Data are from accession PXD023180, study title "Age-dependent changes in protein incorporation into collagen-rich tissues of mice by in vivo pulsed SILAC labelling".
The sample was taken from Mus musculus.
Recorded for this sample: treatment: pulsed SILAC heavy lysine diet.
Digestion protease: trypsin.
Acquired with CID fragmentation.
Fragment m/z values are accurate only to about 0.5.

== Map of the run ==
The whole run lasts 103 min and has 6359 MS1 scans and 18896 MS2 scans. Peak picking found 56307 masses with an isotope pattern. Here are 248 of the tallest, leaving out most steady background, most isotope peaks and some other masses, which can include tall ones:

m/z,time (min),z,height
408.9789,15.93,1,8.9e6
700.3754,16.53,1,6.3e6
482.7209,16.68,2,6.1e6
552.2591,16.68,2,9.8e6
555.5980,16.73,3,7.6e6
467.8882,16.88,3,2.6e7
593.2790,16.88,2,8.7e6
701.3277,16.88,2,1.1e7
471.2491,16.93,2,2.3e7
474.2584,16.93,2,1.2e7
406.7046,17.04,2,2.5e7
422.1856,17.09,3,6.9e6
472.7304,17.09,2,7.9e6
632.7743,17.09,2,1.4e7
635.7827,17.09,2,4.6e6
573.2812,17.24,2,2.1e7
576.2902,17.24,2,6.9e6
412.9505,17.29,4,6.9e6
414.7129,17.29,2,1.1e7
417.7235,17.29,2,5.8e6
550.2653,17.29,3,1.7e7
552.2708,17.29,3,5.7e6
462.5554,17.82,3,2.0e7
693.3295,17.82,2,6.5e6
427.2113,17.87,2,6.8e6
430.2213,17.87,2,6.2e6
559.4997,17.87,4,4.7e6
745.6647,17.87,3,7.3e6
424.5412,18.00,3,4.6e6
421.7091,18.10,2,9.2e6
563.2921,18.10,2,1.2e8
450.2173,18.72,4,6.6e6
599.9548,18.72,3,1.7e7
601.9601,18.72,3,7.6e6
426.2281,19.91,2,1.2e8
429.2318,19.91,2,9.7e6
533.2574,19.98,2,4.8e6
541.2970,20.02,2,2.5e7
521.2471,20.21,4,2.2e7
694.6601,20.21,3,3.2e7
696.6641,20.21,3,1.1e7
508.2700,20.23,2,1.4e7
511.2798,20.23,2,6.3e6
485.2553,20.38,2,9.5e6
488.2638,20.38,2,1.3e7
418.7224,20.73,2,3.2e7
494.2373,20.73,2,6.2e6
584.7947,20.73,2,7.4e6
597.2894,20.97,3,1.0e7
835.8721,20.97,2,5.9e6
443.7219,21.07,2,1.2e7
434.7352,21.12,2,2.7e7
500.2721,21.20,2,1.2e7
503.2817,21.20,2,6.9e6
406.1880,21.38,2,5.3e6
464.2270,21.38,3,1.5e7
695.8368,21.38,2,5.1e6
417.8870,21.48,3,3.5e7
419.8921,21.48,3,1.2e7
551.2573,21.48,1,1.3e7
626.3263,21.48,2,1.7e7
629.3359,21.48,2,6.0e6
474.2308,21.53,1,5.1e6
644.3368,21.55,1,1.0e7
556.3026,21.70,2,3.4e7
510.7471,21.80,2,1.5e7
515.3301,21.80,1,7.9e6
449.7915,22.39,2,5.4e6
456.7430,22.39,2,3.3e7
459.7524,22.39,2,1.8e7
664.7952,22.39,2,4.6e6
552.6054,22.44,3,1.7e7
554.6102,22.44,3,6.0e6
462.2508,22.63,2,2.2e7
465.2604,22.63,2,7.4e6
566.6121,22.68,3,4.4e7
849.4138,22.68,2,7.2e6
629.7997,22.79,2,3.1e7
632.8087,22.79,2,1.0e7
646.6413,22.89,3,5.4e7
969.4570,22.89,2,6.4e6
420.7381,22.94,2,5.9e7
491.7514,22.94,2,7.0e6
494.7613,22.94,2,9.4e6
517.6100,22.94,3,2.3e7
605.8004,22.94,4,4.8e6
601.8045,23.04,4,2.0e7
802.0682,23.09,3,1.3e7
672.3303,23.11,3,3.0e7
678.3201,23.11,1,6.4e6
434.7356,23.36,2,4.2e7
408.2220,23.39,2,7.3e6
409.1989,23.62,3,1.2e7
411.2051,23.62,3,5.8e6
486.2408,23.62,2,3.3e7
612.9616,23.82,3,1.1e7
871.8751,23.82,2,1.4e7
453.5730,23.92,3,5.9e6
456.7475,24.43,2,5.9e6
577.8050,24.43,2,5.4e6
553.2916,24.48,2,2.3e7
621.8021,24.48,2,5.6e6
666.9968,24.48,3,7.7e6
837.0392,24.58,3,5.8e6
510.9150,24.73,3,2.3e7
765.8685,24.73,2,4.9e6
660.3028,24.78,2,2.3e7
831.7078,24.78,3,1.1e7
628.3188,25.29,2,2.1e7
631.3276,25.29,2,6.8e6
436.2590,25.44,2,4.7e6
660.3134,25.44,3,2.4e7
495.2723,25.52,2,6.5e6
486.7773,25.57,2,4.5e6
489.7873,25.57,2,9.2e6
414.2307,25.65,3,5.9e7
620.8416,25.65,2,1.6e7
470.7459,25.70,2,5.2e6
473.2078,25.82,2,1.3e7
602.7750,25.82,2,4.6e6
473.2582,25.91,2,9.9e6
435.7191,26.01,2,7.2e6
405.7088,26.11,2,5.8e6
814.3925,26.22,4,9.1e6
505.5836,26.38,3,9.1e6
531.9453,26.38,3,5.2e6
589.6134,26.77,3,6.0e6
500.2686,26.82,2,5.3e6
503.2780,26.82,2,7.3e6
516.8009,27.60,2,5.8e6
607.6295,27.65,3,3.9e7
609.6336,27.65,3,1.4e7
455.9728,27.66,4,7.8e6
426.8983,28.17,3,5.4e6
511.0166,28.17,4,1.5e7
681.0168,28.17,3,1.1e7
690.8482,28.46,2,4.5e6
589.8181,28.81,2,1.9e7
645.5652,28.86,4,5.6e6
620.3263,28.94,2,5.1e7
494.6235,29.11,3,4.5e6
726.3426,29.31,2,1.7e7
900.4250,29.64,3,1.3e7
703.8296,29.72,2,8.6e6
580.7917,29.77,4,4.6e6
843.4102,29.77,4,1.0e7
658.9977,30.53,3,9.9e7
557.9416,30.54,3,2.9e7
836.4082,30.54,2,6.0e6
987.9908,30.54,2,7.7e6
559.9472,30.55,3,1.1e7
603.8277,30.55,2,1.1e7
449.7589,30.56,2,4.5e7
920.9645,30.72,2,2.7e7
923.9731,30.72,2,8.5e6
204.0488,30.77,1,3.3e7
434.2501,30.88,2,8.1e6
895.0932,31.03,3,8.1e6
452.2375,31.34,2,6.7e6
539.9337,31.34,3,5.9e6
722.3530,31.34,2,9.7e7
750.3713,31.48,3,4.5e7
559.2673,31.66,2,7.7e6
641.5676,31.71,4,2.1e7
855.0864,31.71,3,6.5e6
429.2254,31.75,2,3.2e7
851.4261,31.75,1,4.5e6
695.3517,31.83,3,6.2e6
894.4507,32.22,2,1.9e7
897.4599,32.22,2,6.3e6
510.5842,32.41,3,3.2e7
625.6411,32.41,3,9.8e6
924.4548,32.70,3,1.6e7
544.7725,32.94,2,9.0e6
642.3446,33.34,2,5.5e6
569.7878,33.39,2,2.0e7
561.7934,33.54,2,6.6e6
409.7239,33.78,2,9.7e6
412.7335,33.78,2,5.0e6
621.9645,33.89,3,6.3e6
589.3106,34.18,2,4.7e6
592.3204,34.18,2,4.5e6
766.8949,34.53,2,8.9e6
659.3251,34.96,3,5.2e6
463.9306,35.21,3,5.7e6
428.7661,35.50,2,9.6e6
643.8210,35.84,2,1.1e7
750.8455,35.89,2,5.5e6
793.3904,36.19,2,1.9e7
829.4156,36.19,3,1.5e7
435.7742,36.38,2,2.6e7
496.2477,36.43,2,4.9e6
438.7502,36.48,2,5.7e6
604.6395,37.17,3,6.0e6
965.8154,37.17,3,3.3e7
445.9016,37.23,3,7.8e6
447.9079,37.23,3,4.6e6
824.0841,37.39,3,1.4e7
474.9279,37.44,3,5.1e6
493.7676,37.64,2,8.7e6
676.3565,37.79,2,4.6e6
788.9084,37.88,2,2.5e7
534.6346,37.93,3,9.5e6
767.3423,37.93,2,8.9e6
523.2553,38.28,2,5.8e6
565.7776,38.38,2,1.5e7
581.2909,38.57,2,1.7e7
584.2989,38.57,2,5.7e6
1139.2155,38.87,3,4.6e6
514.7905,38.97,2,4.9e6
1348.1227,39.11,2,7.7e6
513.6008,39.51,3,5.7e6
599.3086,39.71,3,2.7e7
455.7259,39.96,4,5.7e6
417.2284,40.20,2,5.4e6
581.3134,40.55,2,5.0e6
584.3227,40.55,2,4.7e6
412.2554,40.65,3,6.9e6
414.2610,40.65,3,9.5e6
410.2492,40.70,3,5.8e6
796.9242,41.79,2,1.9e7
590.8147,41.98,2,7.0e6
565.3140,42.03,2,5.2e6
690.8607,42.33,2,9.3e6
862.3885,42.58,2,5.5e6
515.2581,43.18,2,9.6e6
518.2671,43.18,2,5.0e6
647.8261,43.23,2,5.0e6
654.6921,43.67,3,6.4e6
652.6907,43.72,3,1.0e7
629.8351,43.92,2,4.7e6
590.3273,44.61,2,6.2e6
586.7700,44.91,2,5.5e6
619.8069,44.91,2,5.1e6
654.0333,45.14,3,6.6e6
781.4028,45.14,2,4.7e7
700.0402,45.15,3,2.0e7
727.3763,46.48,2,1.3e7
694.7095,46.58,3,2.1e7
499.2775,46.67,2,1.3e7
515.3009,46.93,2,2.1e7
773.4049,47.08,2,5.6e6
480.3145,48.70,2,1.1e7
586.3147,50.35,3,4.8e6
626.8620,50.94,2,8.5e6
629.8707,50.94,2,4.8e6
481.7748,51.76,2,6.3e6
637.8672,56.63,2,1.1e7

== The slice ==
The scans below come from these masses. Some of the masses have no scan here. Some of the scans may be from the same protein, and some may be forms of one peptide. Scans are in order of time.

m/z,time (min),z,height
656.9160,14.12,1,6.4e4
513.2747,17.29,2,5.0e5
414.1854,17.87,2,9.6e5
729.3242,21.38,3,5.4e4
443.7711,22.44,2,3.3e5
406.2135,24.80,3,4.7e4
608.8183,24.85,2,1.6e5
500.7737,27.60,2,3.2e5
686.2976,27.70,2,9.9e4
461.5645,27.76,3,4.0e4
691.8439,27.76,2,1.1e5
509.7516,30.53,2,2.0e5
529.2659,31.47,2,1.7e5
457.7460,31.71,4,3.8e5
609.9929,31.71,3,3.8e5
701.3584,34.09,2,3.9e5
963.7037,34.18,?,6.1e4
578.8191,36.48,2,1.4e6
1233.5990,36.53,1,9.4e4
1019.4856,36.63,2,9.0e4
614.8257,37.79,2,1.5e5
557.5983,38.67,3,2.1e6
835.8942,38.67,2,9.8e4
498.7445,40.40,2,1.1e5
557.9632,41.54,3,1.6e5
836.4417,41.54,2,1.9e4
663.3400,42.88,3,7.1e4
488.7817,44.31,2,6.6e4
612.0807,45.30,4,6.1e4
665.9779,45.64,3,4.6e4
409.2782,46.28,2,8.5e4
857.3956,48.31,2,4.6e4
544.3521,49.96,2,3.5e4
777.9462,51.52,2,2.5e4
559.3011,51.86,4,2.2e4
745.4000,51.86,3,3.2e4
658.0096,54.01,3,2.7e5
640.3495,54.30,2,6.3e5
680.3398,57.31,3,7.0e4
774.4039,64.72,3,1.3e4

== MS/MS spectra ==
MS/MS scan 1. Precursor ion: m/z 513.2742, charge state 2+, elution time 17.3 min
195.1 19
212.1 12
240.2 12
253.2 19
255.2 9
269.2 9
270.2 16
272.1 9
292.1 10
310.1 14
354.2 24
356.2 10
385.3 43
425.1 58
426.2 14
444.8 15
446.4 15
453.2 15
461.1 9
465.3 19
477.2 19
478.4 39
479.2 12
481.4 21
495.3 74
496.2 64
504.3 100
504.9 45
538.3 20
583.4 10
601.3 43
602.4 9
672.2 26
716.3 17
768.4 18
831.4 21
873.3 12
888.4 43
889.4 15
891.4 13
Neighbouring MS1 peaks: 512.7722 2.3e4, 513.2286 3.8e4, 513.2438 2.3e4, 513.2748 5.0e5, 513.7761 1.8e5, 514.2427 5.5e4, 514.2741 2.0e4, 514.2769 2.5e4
Peptide call: HGDDLK[Label:13C(6)]NSK[Label:13C(6)] (99%)
Protein: Keratin, type II cytoskeletal 1b (Krt77, Q6IFZ6) (or a close relative)
Assigned peaks:
mz,ion
195.1,b2
240.2,y2
292.1,b3-18
310.1,b3
354.2,y3
425.1,b4
426.2,b4 iso1
444.8,y8^2+
504.3,prec-18^2+
538.3,b5
583.4,y5-18
601.3,y5
602.4,y5 iso1
672.2,b6
716.3,y6
768.4,b7-18
831.4,y7
873.3,b8
888.4,y8
889.4,y8 iso1

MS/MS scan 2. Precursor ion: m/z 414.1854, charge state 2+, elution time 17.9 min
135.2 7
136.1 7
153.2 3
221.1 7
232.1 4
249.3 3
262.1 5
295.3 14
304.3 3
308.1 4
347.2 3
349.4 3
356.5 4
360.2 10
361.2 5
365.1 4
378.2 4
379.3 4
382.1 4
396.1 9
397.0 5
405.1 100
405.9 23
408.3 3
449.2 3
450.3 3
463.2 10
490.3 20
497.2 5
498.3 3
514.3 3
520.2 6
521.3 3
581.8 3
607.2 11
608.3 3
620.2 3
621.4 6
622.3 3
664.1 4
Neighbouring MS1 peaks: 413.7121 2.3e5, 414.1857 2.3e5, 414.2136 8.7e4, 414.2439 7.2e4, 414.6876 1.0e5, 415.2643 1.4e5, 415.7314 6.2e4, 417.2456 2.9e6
Peptide call: YGSGGGSSR (99%)
Protein: Keratin, type II cytoskeletal 1b (Krt77, Q6IFZ6) (or a close relative)
Assigned peaks:
mz,ion
221.1,b2
262.1,y2
295.3,y7-18^2+
308.1,b3
347.2,b4-18
365.1,b4
405.1,prec-18^2+
463.2,y5
520.2,y6
607.2,y7
608.3,y7 iso1

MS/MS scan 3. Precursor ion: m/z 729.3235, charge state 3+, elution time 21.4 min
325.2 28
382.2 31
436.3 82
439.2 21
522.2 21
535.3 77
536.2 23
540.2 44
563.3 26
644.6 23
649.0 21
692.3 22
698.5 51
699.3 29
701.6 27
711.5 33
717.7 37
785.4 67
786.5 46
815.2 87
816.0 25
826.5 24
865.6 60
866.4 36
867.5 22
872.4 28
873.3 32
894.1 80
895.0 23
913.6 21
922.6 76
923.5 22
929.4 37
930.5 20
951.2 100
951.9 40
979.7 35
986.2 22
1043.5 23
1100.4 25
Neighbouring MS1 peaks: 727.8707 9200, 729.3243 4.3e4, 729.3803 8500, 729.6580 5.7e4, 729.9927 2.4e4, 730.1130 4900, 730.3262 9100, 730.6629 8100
Peptide call: GGGGGGGGTGSRGGGGGGGGSSYVSSSR (99%)
Protein: Keratin, type II cytoskeletal 1b (Krt77, Q6IFZ6) (or a close relative)
Assigned peaks:
mz,ion
325.2,b6-18
382.2,b7-18
436.3,y4
439.2,b8-18
522.2,y11^2+
535.3,y5
536.2,y5 iso1
540.2,b9-18
563.3,b17-18^2+
692.3,b21-18^2+
698.5,y6
699.3,y6 iso1
701.6,b21^2+
785.4,y7
815.2,y19^2+
826.5,b23^2+
865.6,y20^2+
872.4,y8
894.1,y21^2+
913.6,y22-18^2+
922.6,y22^2+
929.4,y9
930.5,y9 iso1
951.2,y23^2+
979.7,y24^2+
1043.5,y11
1100.4,y12

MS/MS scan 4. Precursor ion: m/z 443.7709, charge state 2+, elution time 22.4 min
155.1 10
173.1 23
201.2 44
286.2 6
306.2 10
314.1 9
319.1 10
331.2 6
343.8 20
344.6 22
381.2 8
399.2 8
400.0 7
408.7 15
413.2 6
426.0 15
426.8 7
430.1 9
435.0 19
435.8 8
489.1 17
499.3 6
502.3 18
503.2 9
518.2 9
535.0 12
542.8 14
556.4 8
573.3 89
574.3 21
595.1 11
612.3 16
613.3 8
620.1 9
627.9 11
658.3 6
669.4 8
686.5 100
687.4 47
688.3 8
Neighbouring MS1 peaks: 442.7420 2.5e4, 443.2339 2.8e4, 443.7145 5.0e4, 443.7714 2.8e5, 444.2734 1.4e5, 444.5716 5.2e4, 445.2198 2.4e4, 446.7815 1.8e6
Peptide call: AEIANIKK (99%)
Protein: Keratin, type II cytoskeletal 1b (Krt77, Q6IFZ6) (or a close relative)
Assigned peaks:
mz,ion
173.1,a2
201.2,b2
286.2,a3
314.1,b3
343.8,y6^2+
435.0,prec-18^2+
499.3,b5
502.3,y4
556.4,y5-17
573.3,y5
574.3,y5 iso1
612.3,b6
613.3,b6 iso1
669.4,y6-17
686.5,y6
687.4,y6 iso1

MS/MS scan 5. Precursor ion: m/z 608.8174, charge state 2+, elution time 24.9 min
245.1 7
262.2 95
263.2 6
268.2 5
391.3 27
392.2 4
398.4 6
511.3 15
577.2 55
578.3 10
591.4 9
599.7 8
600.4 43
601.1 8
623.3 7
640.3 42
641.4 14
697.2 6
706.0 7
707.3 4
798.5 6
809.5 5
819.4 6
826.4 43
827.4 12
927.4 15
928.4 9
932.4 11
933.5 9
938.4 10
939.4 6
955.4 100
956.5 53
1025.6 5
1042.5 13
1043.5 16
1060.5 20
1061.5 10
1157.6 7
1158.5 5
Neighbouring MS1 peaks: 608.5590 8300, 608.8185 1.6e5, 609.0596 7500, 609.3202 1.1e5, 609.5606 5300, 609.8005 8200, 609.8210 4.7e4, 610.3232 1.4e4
Peptide call: RQLLEGEESR (99%)
Protein: Keratin, type II cytoskeletal 1b (Krt77, Q6IFZ6) (or a close relative)
Assigned peaks:
mz,ion
245.1,y2-17
262.2,y2
268.2,b2-17
391.3,y3
392.2,y3 iso1
398.4,b3
511.3,b4
577.2,y5
578.3,y5 iso1
599.7,prec-18^2+
623.3,b5-17
640.3,b5
641.4,b5 iso1
798.5,a7
809.5,b7-17
819.4,y7
826.4,b7
827.4,b7 iso1
932.4,y8
938.4,b8-17
939.4,b8-17 iso1
955.4,b8
956.5,b8 iso1
1025.6,b9-17
1042.5,b9
1043.5,y9-17
1060.5,y9
1061.5,y9 iso1

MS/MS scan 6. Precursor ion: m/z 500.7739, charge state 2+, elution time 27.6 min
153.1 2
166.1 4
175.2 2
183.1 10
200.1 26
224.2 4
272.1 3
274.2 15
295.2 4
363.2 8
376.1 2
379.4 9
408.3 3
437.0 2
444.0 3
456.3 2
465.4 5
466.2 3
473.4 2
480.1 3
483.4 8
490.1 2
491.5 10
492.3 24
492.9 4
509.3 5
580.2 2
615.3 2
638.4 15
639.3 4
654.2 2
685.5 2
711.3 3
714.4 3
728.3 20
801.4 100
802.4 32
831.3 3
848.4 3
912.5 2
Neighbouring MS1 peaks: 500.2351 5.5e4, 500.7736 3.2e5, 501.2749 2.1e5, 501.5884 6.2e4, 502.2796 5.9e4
Peptide call: AQYETIAAK[Label:13C(6)] (99%)
Protein: Desmin (Des, P31001)
Assigned peaks:
mz,ion
153.1,y1
183.1,b2-17
200.1,b2
224.2,y2
295.2,y3
363.2,b3
408.3,y4
465.4,y8^2+
509.3,y5
638.4,y6
639.3,y6 iso1
801.4,y7
802.4,y7 iso1
848.4,b8
912.5,y8-17

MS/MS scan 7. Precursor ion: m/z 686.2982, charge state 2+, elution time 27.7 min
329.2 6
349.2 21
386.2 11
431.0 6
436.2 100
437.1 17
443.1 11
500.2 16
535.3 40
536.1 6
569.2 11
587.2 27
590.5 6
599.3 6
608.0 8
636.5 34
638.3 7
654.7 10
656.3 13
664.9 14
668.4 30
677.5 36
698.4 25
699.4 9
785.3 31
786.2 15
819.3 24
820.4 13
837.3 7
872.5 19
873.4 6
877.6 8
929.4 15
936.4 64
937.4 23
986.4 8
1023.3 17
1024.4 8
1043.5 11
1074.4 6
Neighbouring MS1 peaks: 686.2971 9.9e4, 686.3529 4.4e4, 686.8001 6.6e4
Compared with scan 3, this peptide measures about 814.37 Da lighter. Recurring here: that scan's y4, y5, y6, y7, y8, y9 and y11.
Peptide call: [Carbamyl]-GGGGGGGGSSYVSSSR (90%)
Protein: Keratin, type II cytoskeletal 1b (Krt77, Q6IFZ6) (or a close relative)
Assigned peaks:
mz,ion
329.2,b5
349.2,y3
386.2,b6
436.2,y4
437.1,y4 iso1
443.1,b7
500.2,b8
535.3,y5
536.1,y5 iso1
569.2,b9-18
587.2,b9
608.0,y14^2+
636.5,y15^2+
656.3,b10-18
677.5,prec-18^2+
698.4,y6
699.4,y6 iso1
785.3,y7
786.2,y7 iso1
819.3,b11-18
820.4,b11-18 iso1
837.3,b11
872.5,y8
873.4,y8 iso1
929.4,y9
936.4,b12
937.4,b12 iso1
986.4,y10
1023.3,b13
1024.4,b13 iso1
1043.5,y11

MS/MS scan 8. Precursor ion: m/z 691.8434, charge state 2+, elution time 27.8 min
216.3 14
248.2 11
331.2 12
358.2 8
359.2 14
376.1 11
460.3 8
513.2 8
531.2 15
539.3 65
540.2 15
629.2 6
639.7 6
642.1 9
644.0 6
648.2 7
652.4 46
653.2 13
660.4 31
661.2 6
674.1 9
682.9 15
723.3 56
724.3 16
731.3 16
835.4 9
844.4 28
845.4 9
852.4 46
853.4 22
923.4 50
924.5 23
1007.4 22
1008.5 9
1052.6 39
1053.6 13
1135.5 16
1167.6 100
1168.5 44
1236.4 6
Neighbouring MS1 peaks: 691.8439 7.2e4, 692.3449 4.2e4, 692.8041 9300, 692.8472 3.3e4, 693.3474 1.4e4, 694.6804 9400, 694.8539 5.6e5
Peptide call: SKDEAEALYQTK (99%)
Protein: Keratin, type II cytoskeletal 1b (Krt77, Q6IFZ6) (or a close relative)
Assigned peaks:
mz,ion
216.3,b2
248.2,y2
331.2,b3
358.2,y3-18
359.2,y3-17
376.1,y3
460.3,b4
513.2,b5-18
531.2,b5
539.3,y4
540.2,y4 iso1
648.2,y11^2+
652.4,y5
653.2,y5 iso1
660.4,b6
661.2,b6 iso1
682.9,prec-18^2+
723.3,y6
724.3,y6 iso1
731.3,b7
835.4,y7-17
844.4,b8
845.4,b8 iso1
852.4,y7
853.4,y7 iso1
923.4,y8
924.5,y8 iso1
1007.4,b9
1008.5,b9 iso1
1052.6,y9
1053.6,y9 iso1
1135.5,b10
1167.6,y10
1168.5,y10 iso1
1236.4,b11

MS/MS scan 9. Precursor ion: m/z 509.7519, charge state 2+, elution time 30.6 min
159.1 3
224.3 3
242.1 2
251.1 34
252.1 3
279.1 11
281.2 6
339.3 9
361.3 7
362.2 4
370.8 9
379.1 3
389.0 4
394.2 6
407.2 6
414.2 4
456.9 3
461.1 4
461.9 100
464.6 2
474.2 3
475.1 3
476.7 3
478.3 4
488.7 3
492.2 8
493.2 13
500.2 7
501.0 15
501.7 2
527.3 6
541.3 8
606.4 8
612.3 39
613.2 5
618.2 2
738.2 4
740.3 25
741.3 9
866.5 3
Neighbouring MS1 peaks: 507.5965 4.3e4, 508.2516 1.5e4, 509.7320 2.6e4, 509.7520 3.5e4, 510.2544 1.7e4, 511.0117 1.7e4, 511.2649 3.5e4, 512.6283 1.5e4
Peptide call: DYQAM[Oxidation]LGAK[Label:13C(6)] (99%)
Protein: Keratin, type II cytoskeletal 1b (Krt77, Q6IFZ6) (or a close relative)
Assigned peaks:
mz,ion
224.3,y2
251.1,a2
279.1,b2
281.2,y3
370.8,y7^2+
379.1,a3
394.2,y4
407.2,b3
461.1,b4-17
478.3,b4
501.0,prec-18^2+
541.3,y5
612.3,y6
613.2,y6 iso1
738.2,b6
740.3,y7
741.3,y7 iso1
866.5,b8

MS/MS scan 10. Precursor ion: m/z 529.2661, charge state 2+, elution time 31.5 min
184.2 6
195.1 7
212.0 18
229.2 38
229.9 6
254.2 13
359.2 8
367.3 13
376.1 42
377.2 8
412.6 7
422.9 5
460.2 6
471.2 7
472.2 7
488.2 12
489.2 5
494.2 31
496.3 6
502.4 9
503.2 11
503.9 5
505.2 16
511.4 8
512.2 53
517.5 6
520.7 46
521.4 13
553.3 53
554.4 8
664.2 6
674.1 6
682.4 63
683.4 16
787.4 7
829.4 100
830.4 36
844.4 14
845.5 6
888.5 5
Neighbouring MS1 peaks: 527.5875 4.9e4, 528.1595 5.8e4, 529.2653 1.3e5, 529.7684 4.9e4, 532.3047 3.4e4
Peptide call: NNFEGEITK[Label:13C(6)] (99%)
Protein: Protein disulfide-isomerase (P4hb, P09103)
Assigned peaks:
mz,ion
212.0,b2-17
229.2,b2
254.2,y2
359.2,b3-17
367.3,y3
376.1,b3
377.2,b3 iso1
472.2,y8^2+
488.2,b4-17
489.2,b4-17 iso1
496.3,y4
505.2,b4
520.7,prec-18^2+
553.3,y5
554.4,y5 iso1
664.2,y6-18
674.1,b6-17
682.4,y6
683.4,y6 iso1
787.4,b7-17
829.4,y7
830.4,y7 iso1
888.5,b8-17

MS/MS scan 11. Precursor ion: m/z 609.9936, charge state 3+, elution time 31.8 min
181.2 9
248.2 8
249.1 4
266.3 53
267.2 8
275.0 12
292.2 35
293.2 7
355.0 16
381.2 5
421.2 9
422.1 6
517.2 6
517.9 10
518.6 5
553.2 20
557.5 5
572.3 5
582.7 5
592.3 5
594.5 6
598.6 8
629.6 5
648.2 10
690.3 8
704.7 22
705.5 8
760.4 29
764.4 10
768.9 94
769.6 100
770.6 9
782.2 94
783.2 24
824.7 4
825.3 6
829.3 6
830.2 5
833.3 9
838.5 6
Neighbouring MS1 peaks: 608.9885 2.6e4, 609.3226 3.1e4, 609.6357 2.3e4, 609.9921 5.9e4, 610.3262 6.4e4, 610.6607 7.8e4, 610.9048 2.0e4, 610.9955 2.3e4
Peptide call: YQELQITAGK[Label:13C(6)]HGDDLK[Label:13C(6)] (99%)
Protein: Keratin, type II cytoskeletal 1b (Krt77, Q6IFZ6) (or a close relative)
Assigned peaks:
mz,ion
248.2,y2-18
266.3,y2
275.0,b2-17
292.2,b2
381.2,y3
421.2,b3
517.2,b4-17
553.2,y5
648.2,y12^2+
690.3,y6
704.7,y13^2+
760.4,y14-17^2+ or y14-18^2+
768.9,y14^2+
782.2,b14^2+
833.3,y15^2+
838.5,b15^2+

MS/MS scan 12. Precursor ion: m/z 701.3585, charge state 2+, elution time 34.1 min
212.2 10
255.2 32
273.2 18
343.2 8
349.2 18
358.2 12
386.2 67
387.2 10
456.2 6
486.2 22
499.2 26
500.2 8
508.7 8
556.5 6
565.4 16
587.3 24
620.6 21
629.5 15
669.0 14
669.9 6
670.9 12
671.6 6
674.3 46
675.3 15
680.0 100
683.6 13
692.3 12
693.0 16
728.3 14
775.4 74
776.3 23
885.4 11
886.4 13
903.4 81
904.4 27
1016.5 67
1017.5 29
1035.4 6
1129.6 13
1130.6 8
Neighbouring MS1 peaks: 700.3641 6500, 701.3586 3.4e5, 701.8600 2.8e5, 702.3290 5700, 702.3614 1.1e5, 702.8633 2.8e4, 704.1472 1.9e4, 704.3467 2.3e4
Peptide call: [Carbamyl]-TQILQTSTHSSR (90%)
Protein: Keratin, type II cytoskeletal 1b (Krt77, Q6IFZ6) (or a close relative)
Assigned peaks:
mz,ion
255.2,b2-18
273.2,b2
349.2,y3
358.2,a3
386.2,b3
387.2,b3 iso1
486.2,y4
499.2,b4
500.2,b4 iso1
508.7,y9^2+
556.5,y10-18^2+
565.4,y10^2+
587.3,y5
629.5,y11^2+
674.3,y6
675.3,y6 iso1
692.3,prec-18^2+
728.3,b6
775.4,y7
776.3,y7 iso1
885.4,y8-18
886.4,y8-17
903.4,y8
904.4,y8 iso1
1016.5,y9
1017.5,y9 iso1
1035.4,b9-18
1129.6,y10
1130.6,y10 iso1

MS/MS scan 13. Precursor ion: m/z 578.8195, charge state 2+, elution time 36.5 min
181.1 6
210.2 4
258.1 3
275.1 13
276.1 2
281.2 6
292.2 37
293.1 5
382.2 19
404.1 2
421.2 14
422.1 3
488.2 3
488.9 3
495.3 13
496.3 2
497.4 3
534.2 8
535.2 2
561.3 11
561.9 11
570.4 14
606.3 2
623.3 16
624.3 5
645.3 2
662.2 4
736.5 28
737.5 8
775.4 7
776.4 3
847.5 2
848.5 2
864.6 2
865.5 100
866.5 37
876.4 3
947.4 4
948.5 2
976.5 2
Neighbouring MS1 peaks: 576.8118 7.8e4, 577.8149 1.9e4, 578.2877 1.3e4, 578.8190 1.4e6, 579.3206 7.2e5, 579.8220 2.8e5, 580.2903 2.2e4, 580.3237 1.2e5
Compared with scan 11, the neutral mass is about 671.33 Da lighter. Shared peaks include scan 11's b2 and b3. Shifted by that mass, divided by the ion's charge: that scan's y15^2+ to 497.4 (y9^2+ here).
Peptide call: YQELQITAGK[Label:13C(6)] (99%)
Protein: Keratin, type II cytoskeletal 1b (Krt77, Q6IFZ6) (or a close relative)
Assigned peaks:
mz,ion
210.2,y2
275.1,b2-17
281.2,y3
292.2,b2
382.2,y4
404.1,b3-17
421.2,b3
422.1,b3 iso1
488.2,y9-18^2+
495.3,y5
496.3,y5 iso1
497.4,y9^2+
534.2,b4
535.2,b4 iso1
606.3,y6-17
623.3,y6
624.3,y6 iso1
645.3,b5-17
662.2,b5
736.5,y7
737.5,y7 iso1
775.4,b6
776.4,b6 iso1
847.5,y8-18
865.5,y8
866.5,y8 iso1
876.4,b7
947.4,b8
948.5,b8 iso1

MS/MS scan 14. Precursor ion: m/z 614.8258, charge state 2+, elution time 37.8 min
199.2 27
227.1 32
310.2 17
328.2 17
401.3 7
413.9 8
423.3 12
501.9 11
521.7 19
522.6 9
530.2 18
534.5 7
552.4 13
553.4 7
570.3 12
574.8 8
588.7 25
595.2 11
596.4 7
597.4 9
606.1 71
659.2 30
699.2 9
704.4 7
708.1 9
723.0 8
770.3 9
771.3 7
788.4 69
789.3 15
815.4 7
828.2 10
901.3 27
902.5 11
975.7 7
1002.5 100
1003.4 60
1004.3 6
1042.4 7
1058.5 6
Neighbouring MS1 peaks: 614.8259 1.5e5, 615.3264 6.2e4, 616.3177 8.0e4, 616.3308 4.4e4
Peptide call: LITLEEEM[Oxidation]TK[Label:13C(6)] (99%)
Protein: Protein disulfide-isomerase (P4hb, P09103)
Assigned peaks:
mz,ion
199.2,a2
227.1,b2
310.2,b3-18
328.2,b3
401.3,y3
423.3,b4-18
501.9,y8^2+
530.2,y4
570.3,b5
606.1,prec-18^2+
659.2,y5
699.2,b6
770.3,y6-18
788.4,y6
789.3,y6 iso1
901.3,y7
902.5,y7 iso1
1002.5,y8
1003.4,y8 iso1
1058.5,b9-18

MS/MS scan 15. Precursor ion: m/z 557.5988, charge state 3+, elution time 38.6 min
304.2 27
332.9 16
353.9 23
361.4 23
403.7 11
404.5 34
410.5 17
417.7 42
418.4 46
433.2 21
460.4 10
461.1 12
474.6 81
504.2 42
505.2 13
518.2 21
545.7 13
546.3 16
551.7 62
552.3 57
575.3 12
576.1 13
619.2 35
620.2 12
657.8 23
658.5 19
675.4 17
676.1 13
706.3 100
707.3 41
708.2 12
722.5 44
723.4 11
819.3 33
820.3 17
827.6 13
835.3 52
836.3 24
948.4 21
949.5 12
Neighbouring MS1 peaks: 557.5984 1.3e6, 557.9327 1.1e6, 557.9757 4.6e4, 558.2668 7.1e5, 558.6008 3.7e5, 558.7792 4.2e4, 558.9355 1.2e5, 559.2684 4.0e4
Peptide call: QVEGMHGLISDAEER (99%)
Protein: Keratin, type II cytoskeletal 1b (Krt77, Q6IFZ6) (or a close relative)
Assigned peaks:
mz,ion
304.2,y2
353.9,y6^2+
361.4,b7-18^2+
410.5,y7^2+
417.7,b8-18^2+
433.2,y3
504.2,y4
505.2,y4 iso1
551.7,prec-18^3+
575.3,b11-18^2+
619.2,y5
620.2,y5 iso1
657.8,y12^2+
675.4,b13-18^2+
706.3,y6
707.3,y6 iso1
722.5,y13^2+
819.3,y7
820.3,y7 iso1
948.4,b9-17
949.5,b9-17 iso1

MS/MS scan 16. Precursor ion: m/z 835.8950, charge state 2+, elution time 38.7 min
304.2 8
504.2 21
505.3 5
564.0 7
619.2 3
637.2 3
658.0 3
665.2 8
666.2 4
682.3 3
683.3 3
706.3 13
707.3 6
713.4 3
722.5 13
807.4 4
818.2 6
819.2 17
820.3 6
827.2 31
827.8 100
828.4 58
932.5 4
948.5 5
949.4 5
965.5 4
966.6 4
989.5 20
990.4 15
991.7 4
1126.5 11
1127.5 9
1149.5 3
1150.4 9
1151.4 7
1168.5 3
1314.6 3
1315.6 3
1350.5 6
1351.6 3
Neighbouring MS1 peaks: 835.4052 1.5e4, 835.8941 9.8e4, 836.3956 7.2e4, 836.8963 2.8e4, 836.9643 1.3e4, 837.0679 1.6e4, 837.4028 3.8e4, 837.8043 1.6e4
The same neutral mass as scan 15, in a different charge state and at about the same time. Shared peaks include that scan's y2, y4, y5, y6, y7, y12^2+ and y13^2+.
Peptide call: QVEGMHGLISDAEER (99%)
Protein: Keratin, type II cytoskeletal 1b (Krt77, Q6IFZ6) (or a close relative)
Assigned peaks:
mz,ion
304.2,y2
504.2,y4
505.3,y4 iso1
564.0,y10^2+
619.2,y5
658.0,y12^2+
665.2,b6-17
666.2,b6-17 iso1
682.3,b6
706.3,y6
707.3,y6 iso1
713.4,y13-18^2+
722.5,y13^2+
819.2,y7
820.3,y7 iso1
827.2,prec-18^2+
827.8,prec-17^2+
932.5,y8
948.5,b9-17
965.5,b9
989.5,y9
990.4,y9 iso1
1126.5,y10
1127.5,y10 iso1
1149.5,b11-18
1150.4,b11-17
1151.4,b11-17 iso1
1314.6,y12
1350.5,b13-17
1351.6,b13-17 iso1

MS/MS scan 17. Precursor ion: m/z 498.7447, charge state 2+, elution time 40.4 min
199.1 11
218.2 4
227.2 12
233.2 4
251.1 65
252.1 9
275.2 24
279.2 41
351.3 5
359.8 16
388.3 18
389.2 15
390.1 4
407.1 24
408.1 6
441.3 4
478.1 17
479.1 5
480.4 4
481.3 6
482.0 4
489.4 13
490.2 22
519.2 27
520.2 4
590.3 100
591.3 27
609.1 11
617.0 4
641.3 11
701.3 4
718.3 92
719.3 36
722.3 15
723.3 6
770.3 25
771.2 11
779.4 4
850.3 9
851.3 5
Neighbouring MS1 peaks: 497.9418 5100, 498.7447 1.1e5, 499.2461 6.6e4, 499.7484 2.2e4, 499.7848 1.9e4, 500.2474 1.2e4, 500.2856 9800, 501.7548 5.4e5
Compared with scan 9, the neutral mass is about 22.01 Da lighter. The peaks in common include that scan's b2, b3 and b4. Moved by the same mass, divided by the ion's charge: scan 9's y5 to 519.2, y6 to 590.3, y7 to 718.3, y7^2+ to 359.8.
Peptide call: DYQAMLGAK (99%)
Protein: Keratin, type II cytoskeletal 1b (Krt77, Q6IFZ6) (or a close relative)
Assigned peaks:
mz,ion
218.2,y2
251.1,a2
275.2,y3
279.2,b2
359.8,y7^2+
388.3,y4
407.1,b3
408.1,b3 iso1
441.3,y8^2+
478.1,b4
479.1,b4 iso1
519.2,y5
520.2,y5 iso1
590.3,y6
591.3,y6 iso1
609.1,b5
701.3,y7-17
718.3,y7
719.3,y7 iso1
722.3,b6
723.3,b6 iso1
779.4,b7
850.3,b8
851.3,b8 iso1

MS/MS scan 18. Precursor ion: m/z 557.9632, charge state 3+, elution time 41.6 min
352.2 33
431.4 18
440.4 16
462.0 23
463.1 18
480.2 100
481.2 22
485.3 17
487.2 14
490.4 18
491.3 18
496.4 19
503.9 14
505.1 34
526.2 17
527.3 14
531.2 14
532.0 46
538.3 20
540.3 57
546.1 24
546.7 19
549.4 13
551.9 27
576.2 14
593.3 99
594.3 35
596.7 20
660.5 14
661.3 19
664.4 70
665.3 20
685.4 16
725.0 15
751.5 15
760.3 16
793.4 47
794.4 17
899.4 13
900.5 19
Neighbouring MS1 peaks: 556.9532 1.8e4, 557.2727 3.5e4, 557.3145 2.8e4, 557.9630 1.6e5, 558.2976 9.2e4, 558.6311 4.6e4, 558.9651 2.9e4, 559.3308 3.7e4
Peptide call: QK[Label:13C(6)]LQDMEEALQQAK[Label:13C(6)] (99%)
Protein: Keratin, type II cytoskeletal 1b (Krt77, Q6IFZ6) (or a close relative)
Assigned peaks:
mz,ion
352.2,y3
440.4,b7^2+
462.0,y8^2+
480.2,y4
481.2,y4 iso1
487.2,b4-17
505.1,b8^2+
531.2,b9-18^2+
540.3,b9^2+
593.3,y5
594.3,y5 iso1
596.7,b10^2+
661.3,b11^2+
664.4,y6
665.3,y6 iso1
725.0,b12^2+
751.5,b13-18^2+
760.3,b13^2+
793.4,y7
794.4,y7 iso1

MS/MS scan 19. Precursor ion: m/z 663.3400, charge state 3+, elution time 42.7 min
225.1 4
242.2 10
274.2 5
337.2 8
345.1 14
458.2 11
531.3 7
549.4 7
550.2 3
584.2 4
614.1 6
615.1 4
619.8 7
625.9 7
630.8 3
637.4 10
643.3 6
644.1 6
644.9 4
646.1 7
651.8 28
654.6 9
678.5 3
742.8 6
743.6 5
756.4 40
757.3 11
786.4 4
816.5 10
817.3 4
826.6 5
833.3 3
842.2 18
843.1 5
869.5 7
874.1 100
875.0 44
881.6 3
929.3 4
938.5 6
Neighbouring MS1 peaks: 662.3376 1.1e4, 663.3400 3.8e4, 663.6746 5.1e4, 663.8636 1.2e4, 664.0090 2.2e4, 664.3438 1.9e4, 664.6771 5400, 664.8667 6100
Peptide call: LQDM[Oxidation]EEALQQAK[Label:13C(6)]EDLAK[Label:13C(6)] (99%)
Protein: Keratin, type II cytoskeletal 1b (Krt77, Q6IFZ6) (or a close relative)
Assigned peaks:
mz,ion
225.1,b2-17
242.2,b2
337.2,y3
458.2,y8^2+
614.1,y11^2+
637.4,b11^2+
678.5,y12^2+
786.4,y7
816.5,y14^2+
826.6,b14^2+
833.3,b7
874.1,y15^2+

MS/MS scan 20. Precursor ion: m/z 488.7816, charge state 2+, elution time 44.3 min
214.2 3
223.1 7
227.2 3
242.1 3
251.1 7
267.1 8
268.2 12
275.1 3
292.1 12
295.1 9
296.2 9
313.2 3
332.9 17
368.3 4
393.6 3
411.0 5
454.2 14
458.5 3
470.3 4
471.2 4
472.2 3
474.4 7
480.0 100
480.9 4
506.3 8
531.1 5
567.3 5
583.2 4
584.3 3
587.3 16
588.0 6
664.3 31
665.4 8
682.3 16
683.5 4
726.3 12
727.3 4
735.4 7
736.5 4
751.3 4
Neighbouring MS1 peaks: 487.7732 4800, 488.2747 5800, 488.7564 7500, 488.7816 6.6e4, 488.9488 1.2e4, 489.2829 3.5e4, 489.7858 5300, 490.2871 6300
Peptide call: QLAPIWDK[Label:13C(6)] (99%)
Protein: Protein disulfide-isomerase (P4hb, P09103)
Assigned peaks:
mz,ion
214.2,a2
242.1,b2
251.1,y2-17
268.2,y2
295.1,b3-18
296.2,b3-17
313.2,b3
332.9,y5^2+
368.3,y6^2+
454.2,y3
480.0,prec-18^2+
506.3,b5-17
567.3,y4
664.3,y5
665.4,y5 iso1
735.4,y6
736.5,y6 iso1

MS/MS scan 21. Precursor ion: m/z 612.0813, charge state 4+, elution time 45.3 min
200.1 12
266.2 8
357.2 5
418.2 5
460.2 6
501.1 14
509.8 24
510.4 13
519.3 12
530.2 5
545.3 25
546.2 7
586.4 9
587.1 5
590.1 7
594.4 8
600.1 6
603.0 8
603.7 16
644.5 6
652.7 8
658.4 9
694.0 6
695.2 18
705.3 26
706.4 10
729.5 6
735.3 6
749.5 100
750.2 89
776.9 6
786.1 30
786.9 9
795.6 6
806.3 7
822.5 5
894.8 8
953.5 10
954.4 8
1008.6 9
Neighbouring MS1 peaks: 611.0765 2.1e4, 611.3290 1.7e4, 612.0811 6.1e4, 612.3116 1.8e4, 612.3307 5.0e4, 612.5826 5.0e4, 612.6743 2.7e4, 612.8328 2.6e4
Peptide call: AQYEIIAQK[Label:13C(6)]SK[Label:13C(6)]DEAEALYQTK[Label:13C(6)] (75%)
Protein: Keratin, type II cytoskeletal 1b (Krt77, Q6IFZ6) (or a close relative), if the peptide is right
Assigned peaks:
mz,ion
200.1,b2
510.4,y13^3+
545.3,y4
546.2,y4 iso1
658.4,y5
695.2,y18^3+
729.5,y6
749.5,y19^3+
750.2,b13-18^2+
894.8,b16^2+

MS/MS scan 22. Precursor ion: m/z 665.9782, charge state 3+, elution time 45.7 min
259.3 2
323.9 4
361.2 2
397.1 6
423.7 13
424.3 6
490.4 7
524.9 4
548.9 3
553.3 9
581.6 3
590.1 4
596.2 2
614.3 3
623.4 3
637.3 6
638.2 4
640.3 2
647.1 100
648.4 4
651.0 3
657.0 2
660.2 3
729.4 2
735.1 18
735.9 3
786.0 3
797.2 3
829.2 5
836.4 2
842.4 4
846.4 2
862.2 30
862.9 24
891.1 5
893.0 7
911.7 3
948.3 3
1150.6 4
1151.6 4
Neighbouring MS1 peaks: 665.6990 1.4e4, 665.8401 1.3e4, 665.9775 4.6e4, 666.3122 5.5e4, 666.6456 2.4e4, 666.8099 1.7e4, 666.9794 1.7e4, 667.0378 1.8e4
Peptide call: [Gln->pyro-Glu]-QVEGMHGLISDAEERGER (99%)
Protein: Keratin, type II cytoskeletal 1b (Krt77, Q6IFZ6) (or a close relative)
Assigned peaks:
mz,ion
259.3,y4^2+
361.2,y3
397.1,b4
423.7,y7^2+
524.9,y9^2+
553.3,y15^3+
581.6,y10^2+
735.1,y13^2+
846.4,y7
911.7,b17^2+
948.3,b9
1150.6,b11
1151.6,b11 iso1

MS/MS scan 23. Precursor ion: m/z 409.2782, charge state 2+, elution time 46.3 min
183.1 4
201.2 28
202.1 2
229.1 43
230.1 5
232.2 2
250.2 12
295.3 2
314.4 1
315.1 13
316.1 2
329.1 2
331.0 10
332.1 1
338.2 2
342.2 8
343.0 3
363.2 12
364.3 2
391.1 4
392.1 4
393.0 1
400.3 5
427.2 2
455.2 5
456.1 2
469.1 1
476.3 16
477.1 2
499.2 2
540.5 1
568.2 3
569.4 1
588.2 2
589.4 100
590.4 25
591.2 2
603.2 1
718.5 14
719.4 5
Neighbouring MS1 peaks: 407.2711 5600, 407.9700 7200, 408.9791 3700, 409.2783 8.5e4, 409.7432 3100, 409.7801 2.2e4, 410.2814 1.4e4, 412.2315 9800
Peptide call: VELLLPK[Label:13C(6)] (50%); alternatively VEILIPK[Label:13C(6)] (50%)
The sequence fits with Ile and with Leu.
Protein: Zinc finger protein 142 (Znf142, G5E869) (or a close relative)
Assigned peaks (first sequence):
mz,ion
201.2,a2
229.1,b2
250.2,y2
342.2,b3
363.2,y3
364.3,y3 iso1
400.3,prec-18^2+
455.2,b4
456.1,b4 iso1
476.3,y4
568.2,b5
569.4,b5 iso1
589.4,y5
590.4,y5 iso1
718.5,y6
719.4,y6 iso1

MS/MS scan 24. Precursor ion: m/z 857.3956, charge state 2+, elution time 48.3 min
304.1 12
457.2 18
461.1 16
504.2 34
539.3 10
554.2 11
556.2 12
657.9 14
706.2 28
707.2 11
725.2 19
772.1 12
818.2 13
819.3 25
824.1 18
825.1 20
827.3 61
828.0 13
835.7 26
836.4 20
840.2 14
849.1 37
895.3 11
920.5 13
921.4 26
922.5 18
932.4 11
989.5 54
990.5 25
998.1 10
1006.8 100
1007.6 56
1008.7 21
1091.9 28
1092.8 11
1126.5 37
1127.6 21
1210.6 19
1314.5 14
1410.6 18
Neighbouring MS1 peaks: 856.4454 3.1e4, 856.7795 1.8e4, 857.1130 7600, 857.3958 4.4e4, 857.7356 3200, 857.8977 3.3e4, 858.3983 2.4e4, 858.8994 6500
Against scan 16, the neutral mass is about 43.00 Da heavier. Shared peaks include scan 16's y4, y6, y7, y8, y9, y10, y12 and y12^2+. Moved by the same mass: scan 16's b6 to 725.2.
Peptide call: [Carbamyl]-QVEGMHGLISDAEER (90%)
Protein: Keratin, type II cytoskeletal 1b (Krt77, Q6IFZ6) (or a close relative)
Assigned peaks:
mz,ion
304.1,y2
457.2,b4
504.2,y4
657.9,y12^2+
706.2,y6
725.2,b6
772.1,y14^2+
819.3,y7
895.3,b8
932.4,y8
989.5,y9
1126.5,y10
1127.6,y10 iso1
1210.6,b11
1314.5,y12
1410.6,b13

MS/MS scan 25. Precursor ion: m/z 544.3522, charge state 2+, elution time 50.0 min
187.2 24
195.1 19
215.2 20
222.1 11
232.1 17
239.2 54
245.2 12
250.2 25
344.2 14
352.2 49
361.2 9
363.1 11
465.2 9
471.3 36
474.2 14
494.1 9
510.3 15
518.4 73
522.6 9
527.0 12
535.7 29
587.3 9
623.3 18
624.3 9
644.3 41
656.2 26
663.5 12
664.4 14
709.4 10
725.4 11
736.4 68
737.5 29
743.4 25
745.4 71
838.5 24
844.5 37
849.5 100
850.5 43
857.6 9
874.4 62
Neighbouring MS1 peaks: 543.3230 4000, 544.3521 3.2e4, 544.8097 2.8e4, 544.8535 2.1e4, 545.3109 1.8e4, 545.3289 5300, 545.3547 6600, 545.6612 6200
Peptide call: THILLFLPK[Label:13C(6)] (99%)
Protein: Protein disulfide-isomerase (P4hb, P09103)
Assigned peaks:
mz,ion
232.1,y2-18
239.2,b2
250.2,y2
352.2,b3
363.1,y3 or b6^2+
465.2,b4
510.3,y4
623.3,y5
624.3,y5 iso1
725.4,b6
736.4,y6
737.5,y6 iso1
838.5,b7
849.5,y7
850.5,y7 iso1

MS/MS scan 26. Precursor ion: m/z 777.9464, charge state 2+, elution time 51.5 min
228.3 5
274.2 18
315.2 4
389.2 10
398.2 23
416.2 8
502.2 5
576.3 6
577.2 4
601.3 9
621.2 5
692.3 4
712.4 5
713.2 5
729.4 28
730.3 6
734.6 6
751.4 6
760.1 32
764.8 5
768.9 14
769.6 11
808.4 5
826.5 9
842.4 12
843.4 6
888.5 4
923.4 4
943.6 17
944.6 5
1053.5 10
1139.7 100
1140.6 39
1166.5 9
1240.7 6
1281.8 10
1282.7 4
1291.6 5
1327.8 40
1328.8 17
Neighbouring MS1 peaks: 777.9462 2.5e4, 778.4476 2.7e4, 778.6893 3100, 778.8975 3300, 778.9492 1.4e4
Peptide call: VQSTPVTIQVIDVR (99%)
Protein: Desmoglein-3 (Dsg3, O35902)
Assigned peaks:
mz,ion
228.3,b2
274.2,y2
315.2,b3
389.2,y3
398.2,b4-18
416.2,b4
502.2,y4
601.3,y5
712.4,y6-17
713.2,b7
729.4,y6
730.3,y6 iso1
768.9,prec-18^2+
808.4,b8-18
826.5,b8
842.4,y7
843.4,y7 iso1
943.6,y8
944.6,y8 iso1
1053.5,b10
1139.7,y10
1140.6,y10 iso1
1166.5,b11
1240.7,y11
1281.8,b12
1282.7,b12 iso1
1327.8,y12
1328.8,y12 iso1

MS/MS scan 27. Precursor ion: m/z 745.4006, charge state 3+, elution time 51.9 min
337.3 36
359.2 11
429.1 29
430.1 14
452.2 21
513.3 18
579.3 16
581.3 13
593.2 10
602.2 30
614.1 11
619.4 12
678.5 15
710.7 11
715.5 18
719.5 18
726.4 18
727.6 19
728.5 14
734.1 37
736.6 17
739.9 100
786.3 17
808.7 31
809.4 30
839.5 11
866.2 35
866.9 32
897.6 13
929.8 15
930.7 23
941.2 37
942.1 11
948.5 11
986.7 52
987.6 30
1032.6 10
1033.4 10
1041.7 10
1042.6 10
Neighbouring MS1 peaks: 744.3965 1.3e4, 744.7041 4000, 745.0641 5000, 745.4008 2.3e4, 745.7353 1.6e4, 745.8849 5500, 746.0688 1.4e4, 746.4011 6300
Relative to scan 19, the neutral mass is about 246.18 Da heavier. Shared peaks include that scan's y3, y7, y11^2+ and y12^2+.
Peptide call: QK[Label:13C(6)]LQDMEEALQQAK[Label:13C(6)]EDLAK[Label:13C(6)] (99%)
Protein: Keratin, type II cytoskeletal 1b (Krt77, Q6IFZ6) (or a close relative)
Assigned peaks:
mz,ion
337.3,y3
359.2,b3-17
452.2,y4
581.3,y5
602.2,b5-17
614.1,y11^2+
619.4,b5
678.5,y12^2+
715.5,y6
786.3,y7
808.7,y14^2+
866.2,y15^2+
897.6,y8-17
986.7,y17^2+
1032.6,b18-18^2+
1041.7,b18^2+

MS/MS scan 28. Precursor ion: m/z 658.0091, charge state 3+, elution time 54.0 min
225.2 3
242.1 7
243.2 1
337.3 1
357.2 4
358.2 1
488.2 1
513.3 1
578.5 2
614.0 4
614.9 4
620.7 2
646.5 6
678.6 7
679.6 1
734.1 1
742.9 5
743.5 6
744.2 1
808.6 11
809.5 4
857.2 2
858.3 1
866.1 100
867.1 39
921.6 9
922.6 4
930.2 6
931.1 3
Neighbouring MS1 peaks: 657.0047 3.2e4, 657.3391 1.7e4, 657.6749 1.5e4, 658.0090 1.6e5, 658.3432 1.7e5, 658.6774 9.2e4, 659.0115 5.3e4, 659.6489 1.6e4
Compared with scan 19, this peptide measures about 15.99 Da lighter. Recurring here: scan 19's b2, y11^2+ and y12^2+. Moved by the same mass, divided by the ion's charge: that scan's y14^2+ to 808.6, y15^2+ to 866.1.
Peptide call: LQDMEEALQQAK[Label:13C(6)]EDLAK[Label:13C(6)] (99%)
Protein: Keratin, type II cytoskeletal 1b (Krt77, Q6IFZ6) (or a close relative)
Assigned peaks:
mz,ion
225.2,b2-17
242.1,b2
357.2,b3
358.2,b3 iso1
578.5,y10^2+
614.0,y11^2+
678.6,y12^2+
742.9,y13^2+
808.6,y14^2+
866.1,y15^2+

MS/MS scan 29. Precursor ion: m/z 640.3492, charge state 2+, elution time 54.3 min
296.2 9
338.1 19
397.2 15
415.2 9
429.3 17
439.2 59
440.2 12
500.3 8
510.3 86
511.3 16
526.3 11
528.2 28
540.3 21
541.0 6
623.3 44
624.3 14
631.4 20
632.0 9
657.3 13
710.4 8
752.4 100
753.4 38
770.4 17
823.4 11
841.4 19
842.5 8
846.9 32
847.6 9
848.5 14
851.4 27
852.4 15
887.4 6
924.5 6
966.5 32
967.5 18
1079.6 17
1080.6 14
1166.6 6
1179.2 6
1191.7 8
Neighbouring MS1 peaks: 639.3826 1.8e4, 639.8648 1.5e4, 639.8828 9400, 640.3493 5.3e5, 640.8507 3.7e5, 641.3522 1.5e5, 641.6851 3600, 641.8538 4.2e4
Peptide call: LSLDVEIATYR (99%)
Protein: Keratin, type II cytoskeletal 1b (Krt77, Q6IFZ6) (or a close relative)
Assigned peaks:
mz,ion
296.2,b3-18
338.1,y2
429.3,b4
439.2,y3
440.2,y3 iso1
500.3,a5
510.3,y4
511.3,y4 iso1
528.2,b5
540.3,y9^2+
623.3,y5
624.3,y5 iso1
631.4,prec-18^2+
657.3,b6
752.4,y6
753.4,y6 iso1
770.4,b7
823.4,b8-18
841.4,b8
842.5,b8 iso1
851.4,y7
852.4,y7 iso1
924.5,b9-18
966.5,y8
967.5,y8 iso1
1079.6,y9
1080.6,y9 iso1
1166.6,y10

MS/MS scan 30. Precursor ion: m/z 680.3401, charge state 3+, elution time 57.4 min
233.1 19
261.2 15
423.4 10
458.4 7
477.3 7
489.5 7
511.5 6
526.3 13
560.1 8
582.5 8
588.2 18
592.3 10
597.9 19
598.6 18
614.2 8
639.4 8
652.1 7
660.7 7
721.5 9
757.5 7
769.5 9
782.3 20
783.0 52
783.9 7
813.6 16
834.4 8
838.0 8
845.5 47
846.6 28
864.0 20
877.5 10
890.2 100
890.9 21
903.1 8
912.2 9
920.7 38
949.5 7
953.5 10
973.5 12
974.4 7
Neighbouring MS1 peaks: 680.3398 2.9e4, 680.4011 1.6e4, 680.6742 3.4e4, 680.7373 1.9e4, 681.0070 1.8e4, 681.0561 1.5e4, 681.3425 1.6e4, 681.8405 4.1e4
Peptide call: FLSQP[Oxidation]FQVAEVFTGHMGK (35%)
Protein: ATP synthase F(1) complex catalytic subunit beta, mitochondrial (Atp5f1b, P56480), if the peptide is right
Assigned peaks:
mz,ion
233.1,a2
261.2,b2
458.4,b4-18
582.5,b10^2+
652.1,y12^2+
782.3,y14^2+
890.2,y16^2+

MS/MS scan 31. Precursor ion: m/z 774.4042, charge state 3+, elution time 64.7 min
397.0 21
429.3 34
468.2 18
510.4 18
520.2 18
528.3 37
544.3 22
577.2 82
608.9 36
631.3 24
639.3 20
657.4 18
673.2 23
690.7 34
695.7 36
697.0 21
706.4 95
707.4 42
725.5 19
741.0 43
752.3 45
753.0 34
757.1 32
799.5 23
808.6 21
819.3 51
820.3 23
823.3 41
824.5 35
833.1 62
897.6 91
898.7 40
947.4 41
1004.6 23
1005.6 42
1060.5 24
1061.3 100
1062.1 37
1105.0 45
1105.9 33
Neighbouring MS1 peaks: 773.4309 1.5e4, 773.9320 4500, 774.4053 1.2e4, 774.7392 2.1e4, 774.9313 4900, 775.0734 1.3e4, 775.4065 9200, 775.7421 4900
Relative to scan 29, the neutral mass is about 1041.51 Da heavier. Shared peaks include scan 29's b4, b5 and b6. Moved by the same mass, divided by the ion's charge: scan 29's y9^2+ to 1061.3 (y18^2+ here).
Peptide call: LSLDVEIATYRQLLEGEESR (99%)
Protein: Keratin, type II cytoskeletal 1b (Krt77, Q6IFZ6) (or a close relative)
Assigned peaks:
mz,ion
429.3,b4
510.4,b5-18
520.2,y4
528.3,b5
544.3,b10-18^2+
577.2,y5
608.9,y10^2+
631.3,b11^2+
639.3,b6-18
657.4,b6
690.7,y11^2+
695.7,b12^2+
706.4,y6
707.4,y6 iso1
741.0,y12^2+
799.5,b14-18^2+
808.6,b14^2+
819.3,y7
820.3,y7 iso1
833.1,y14^2+
897.6,y15^2+
947.4,y16^2+
1004.6,y17^2+
1060.5,y9
1061.3,y18^2+
1105.0,y19^2+

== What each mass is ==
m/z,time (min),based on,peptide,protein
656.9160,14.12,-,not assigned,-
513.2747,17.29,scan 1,HGDDLK[Label:13C(6)]NSK[Label:13C(6)],Krt77 (or a close relative)
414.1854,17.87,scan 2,YGSGGGSSR,Krt77 (or a close relative)
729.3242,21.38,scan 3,GGGGGGGGTGSRGGGGGGGGSSYVSSSR,Krt77 (or a close relative)
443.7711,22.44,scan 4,AEIANIKK,Krt77 (or a close relative)
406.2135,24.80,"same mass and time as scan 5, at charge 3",RQLLEGEESR,Krt77 (or a close relative)
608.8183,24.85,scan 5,RQLLEGEESR,Krt77 (or a close relative)
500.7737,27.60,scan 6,AQYETIAAK[Label:13C(6)],Des
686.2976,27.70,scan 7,[Carbamyl]-GGGGGGGGSSYVSSSR,Krt77 (or a close relative)
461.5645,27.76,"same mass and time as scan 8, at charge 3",SKDEAEALYQTK,Krt77 (or a close relative)
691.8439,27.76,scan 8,SKDEAEALYQTK,Krt77 (or a close relative)
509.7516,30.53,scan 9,DYQAM[Oxidation]LGAK[Label:13C(6)],Krt77 (or a close relative)
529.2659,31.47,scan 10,NNFEGEITK[Label:13C(6)],P4hb
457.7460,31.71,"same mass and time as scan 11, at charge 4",YQELQITAGK[Label:13C(6)]HGDDLK[Label:13C(6)],Krt77 (or a close relative)
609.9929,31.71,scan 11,YQELQITAGK[Label:13C(6)]HGDDLK[Label:13C(6)],Krt77 (or a close relative)
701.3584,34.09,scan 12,[Carbamyl]-TQILQTSTHSSR,Krt77 (or a close relative)
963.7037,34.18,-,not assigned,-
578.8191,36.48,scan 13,YQELQITAGK[Label:13C(6)],Krt77 (or a close relative)
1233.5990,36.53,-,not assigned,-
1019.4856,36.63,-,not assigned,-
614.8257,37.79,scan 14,LITLEEEM[Oxidation]TK[Label:13C(6)],P4hb
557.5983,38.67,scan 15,QVEGMHGLISDAEER,Krt77 (or a close relative)
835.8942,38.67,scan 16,QVEGMHGLISDAEER,Krt77 (or a close relative)
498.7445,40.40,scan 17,DYQAMLGAK,Krt77 (or a close relative)
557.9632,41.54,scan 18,QK[Label:13C(6)]LQDMEEALQQAK[Label:13C(6)],Krt77 (or a close relative)
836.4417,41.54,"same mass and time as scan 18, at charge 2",QK[Label:13C(6)]LQDMEEALQQAK[Label:13C(6)],Krt77 (or a close relative)
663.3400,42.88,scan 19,LQDM[Oxidation]EEALQQAK[Label:13C(6)]EDLAK[Label:13C(6)],Krt77 (or a close relative)
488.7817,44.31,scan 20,QLAPIWDK[Label:13C(6)],P4hb
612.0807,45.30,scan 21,AQYEIIAQK[Label:13C(6)]SK[Label:13C(6)]DEAEALYQTK[Label:13C(6)] (uncertain),"Krt77 (or a close relative), if the peptide is right"
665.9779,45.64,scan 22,[Gln->pyro-Glu]-QVEGMHGLISDAEERGER,Krt77 (or a close relative)
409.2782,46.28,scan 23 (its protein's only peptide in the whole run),VELLLPK[Label:13C(6)] (I or L uncertain),Znf142 (or a close relative) (rests on one peptide)
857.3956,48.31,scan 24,[Carbamyl]-QVEGMHGLISDAEER,Krt77 (or a close relative)
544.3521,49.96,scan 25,THILLFLPK[Label:13C(6)],P4hb
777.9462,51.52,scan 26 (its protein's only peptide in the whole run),VQSTPVTIQVIDVR,Dsg3 (rests on one peptide)
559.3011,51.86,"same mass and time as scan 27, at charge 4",QK[Label:13C(6)]LQDMEEALQQAK[Label:13C(6)]EDLAK[Label:13C(6)],Krt77 (or a close relative)
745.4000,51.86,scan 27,QK[Label:13C(6)]LQDMEEALQQAK[Label:13C(6)]EDLAK[Label:13C(6)],Krt77 (or a close relative)
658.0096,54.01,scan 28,LQDMEEALQQAK[Label:13C(6)]EDLAK[Label:13C(6)],Krt77 (or a close relative)
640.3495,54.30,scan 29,LSLDVEIATYR,Krt77 (or a close relative)
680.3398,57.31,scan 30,FLSQP[Oxidation]FQVAEVFTGHMGK (only a guess),"Atp5f1b, if the peptide is right"
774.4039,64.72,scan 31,LSLDVEIATYRQLLEGEESR,Krt77 (or a close relative)

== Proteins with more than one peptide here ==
- Scans 1, 2, 3, 4, 5, 7, 8, 9, 11, 12, 13, 15, 16, 17, 18, 19, 22, 24, 27, 28, 29 and 31: 18 peptides of Keratin, type II cytoskeletal 1b (Krt77, Q6IFZ6). These scans cover residues 352-382, 397-422, 429-447, 451-479, 515-542 and 547-567 of its 572 residues. 1 of the peptides could also come from a close relative. Scan 21 may belong here too.
- Scans 10, 14, 20 and 25: 4 peptides of Protein disulfide-isomerase (P4hb, P09103). These scans cover residues 216-224, 257-265, 319-328 and 404-411 of its 509 residues.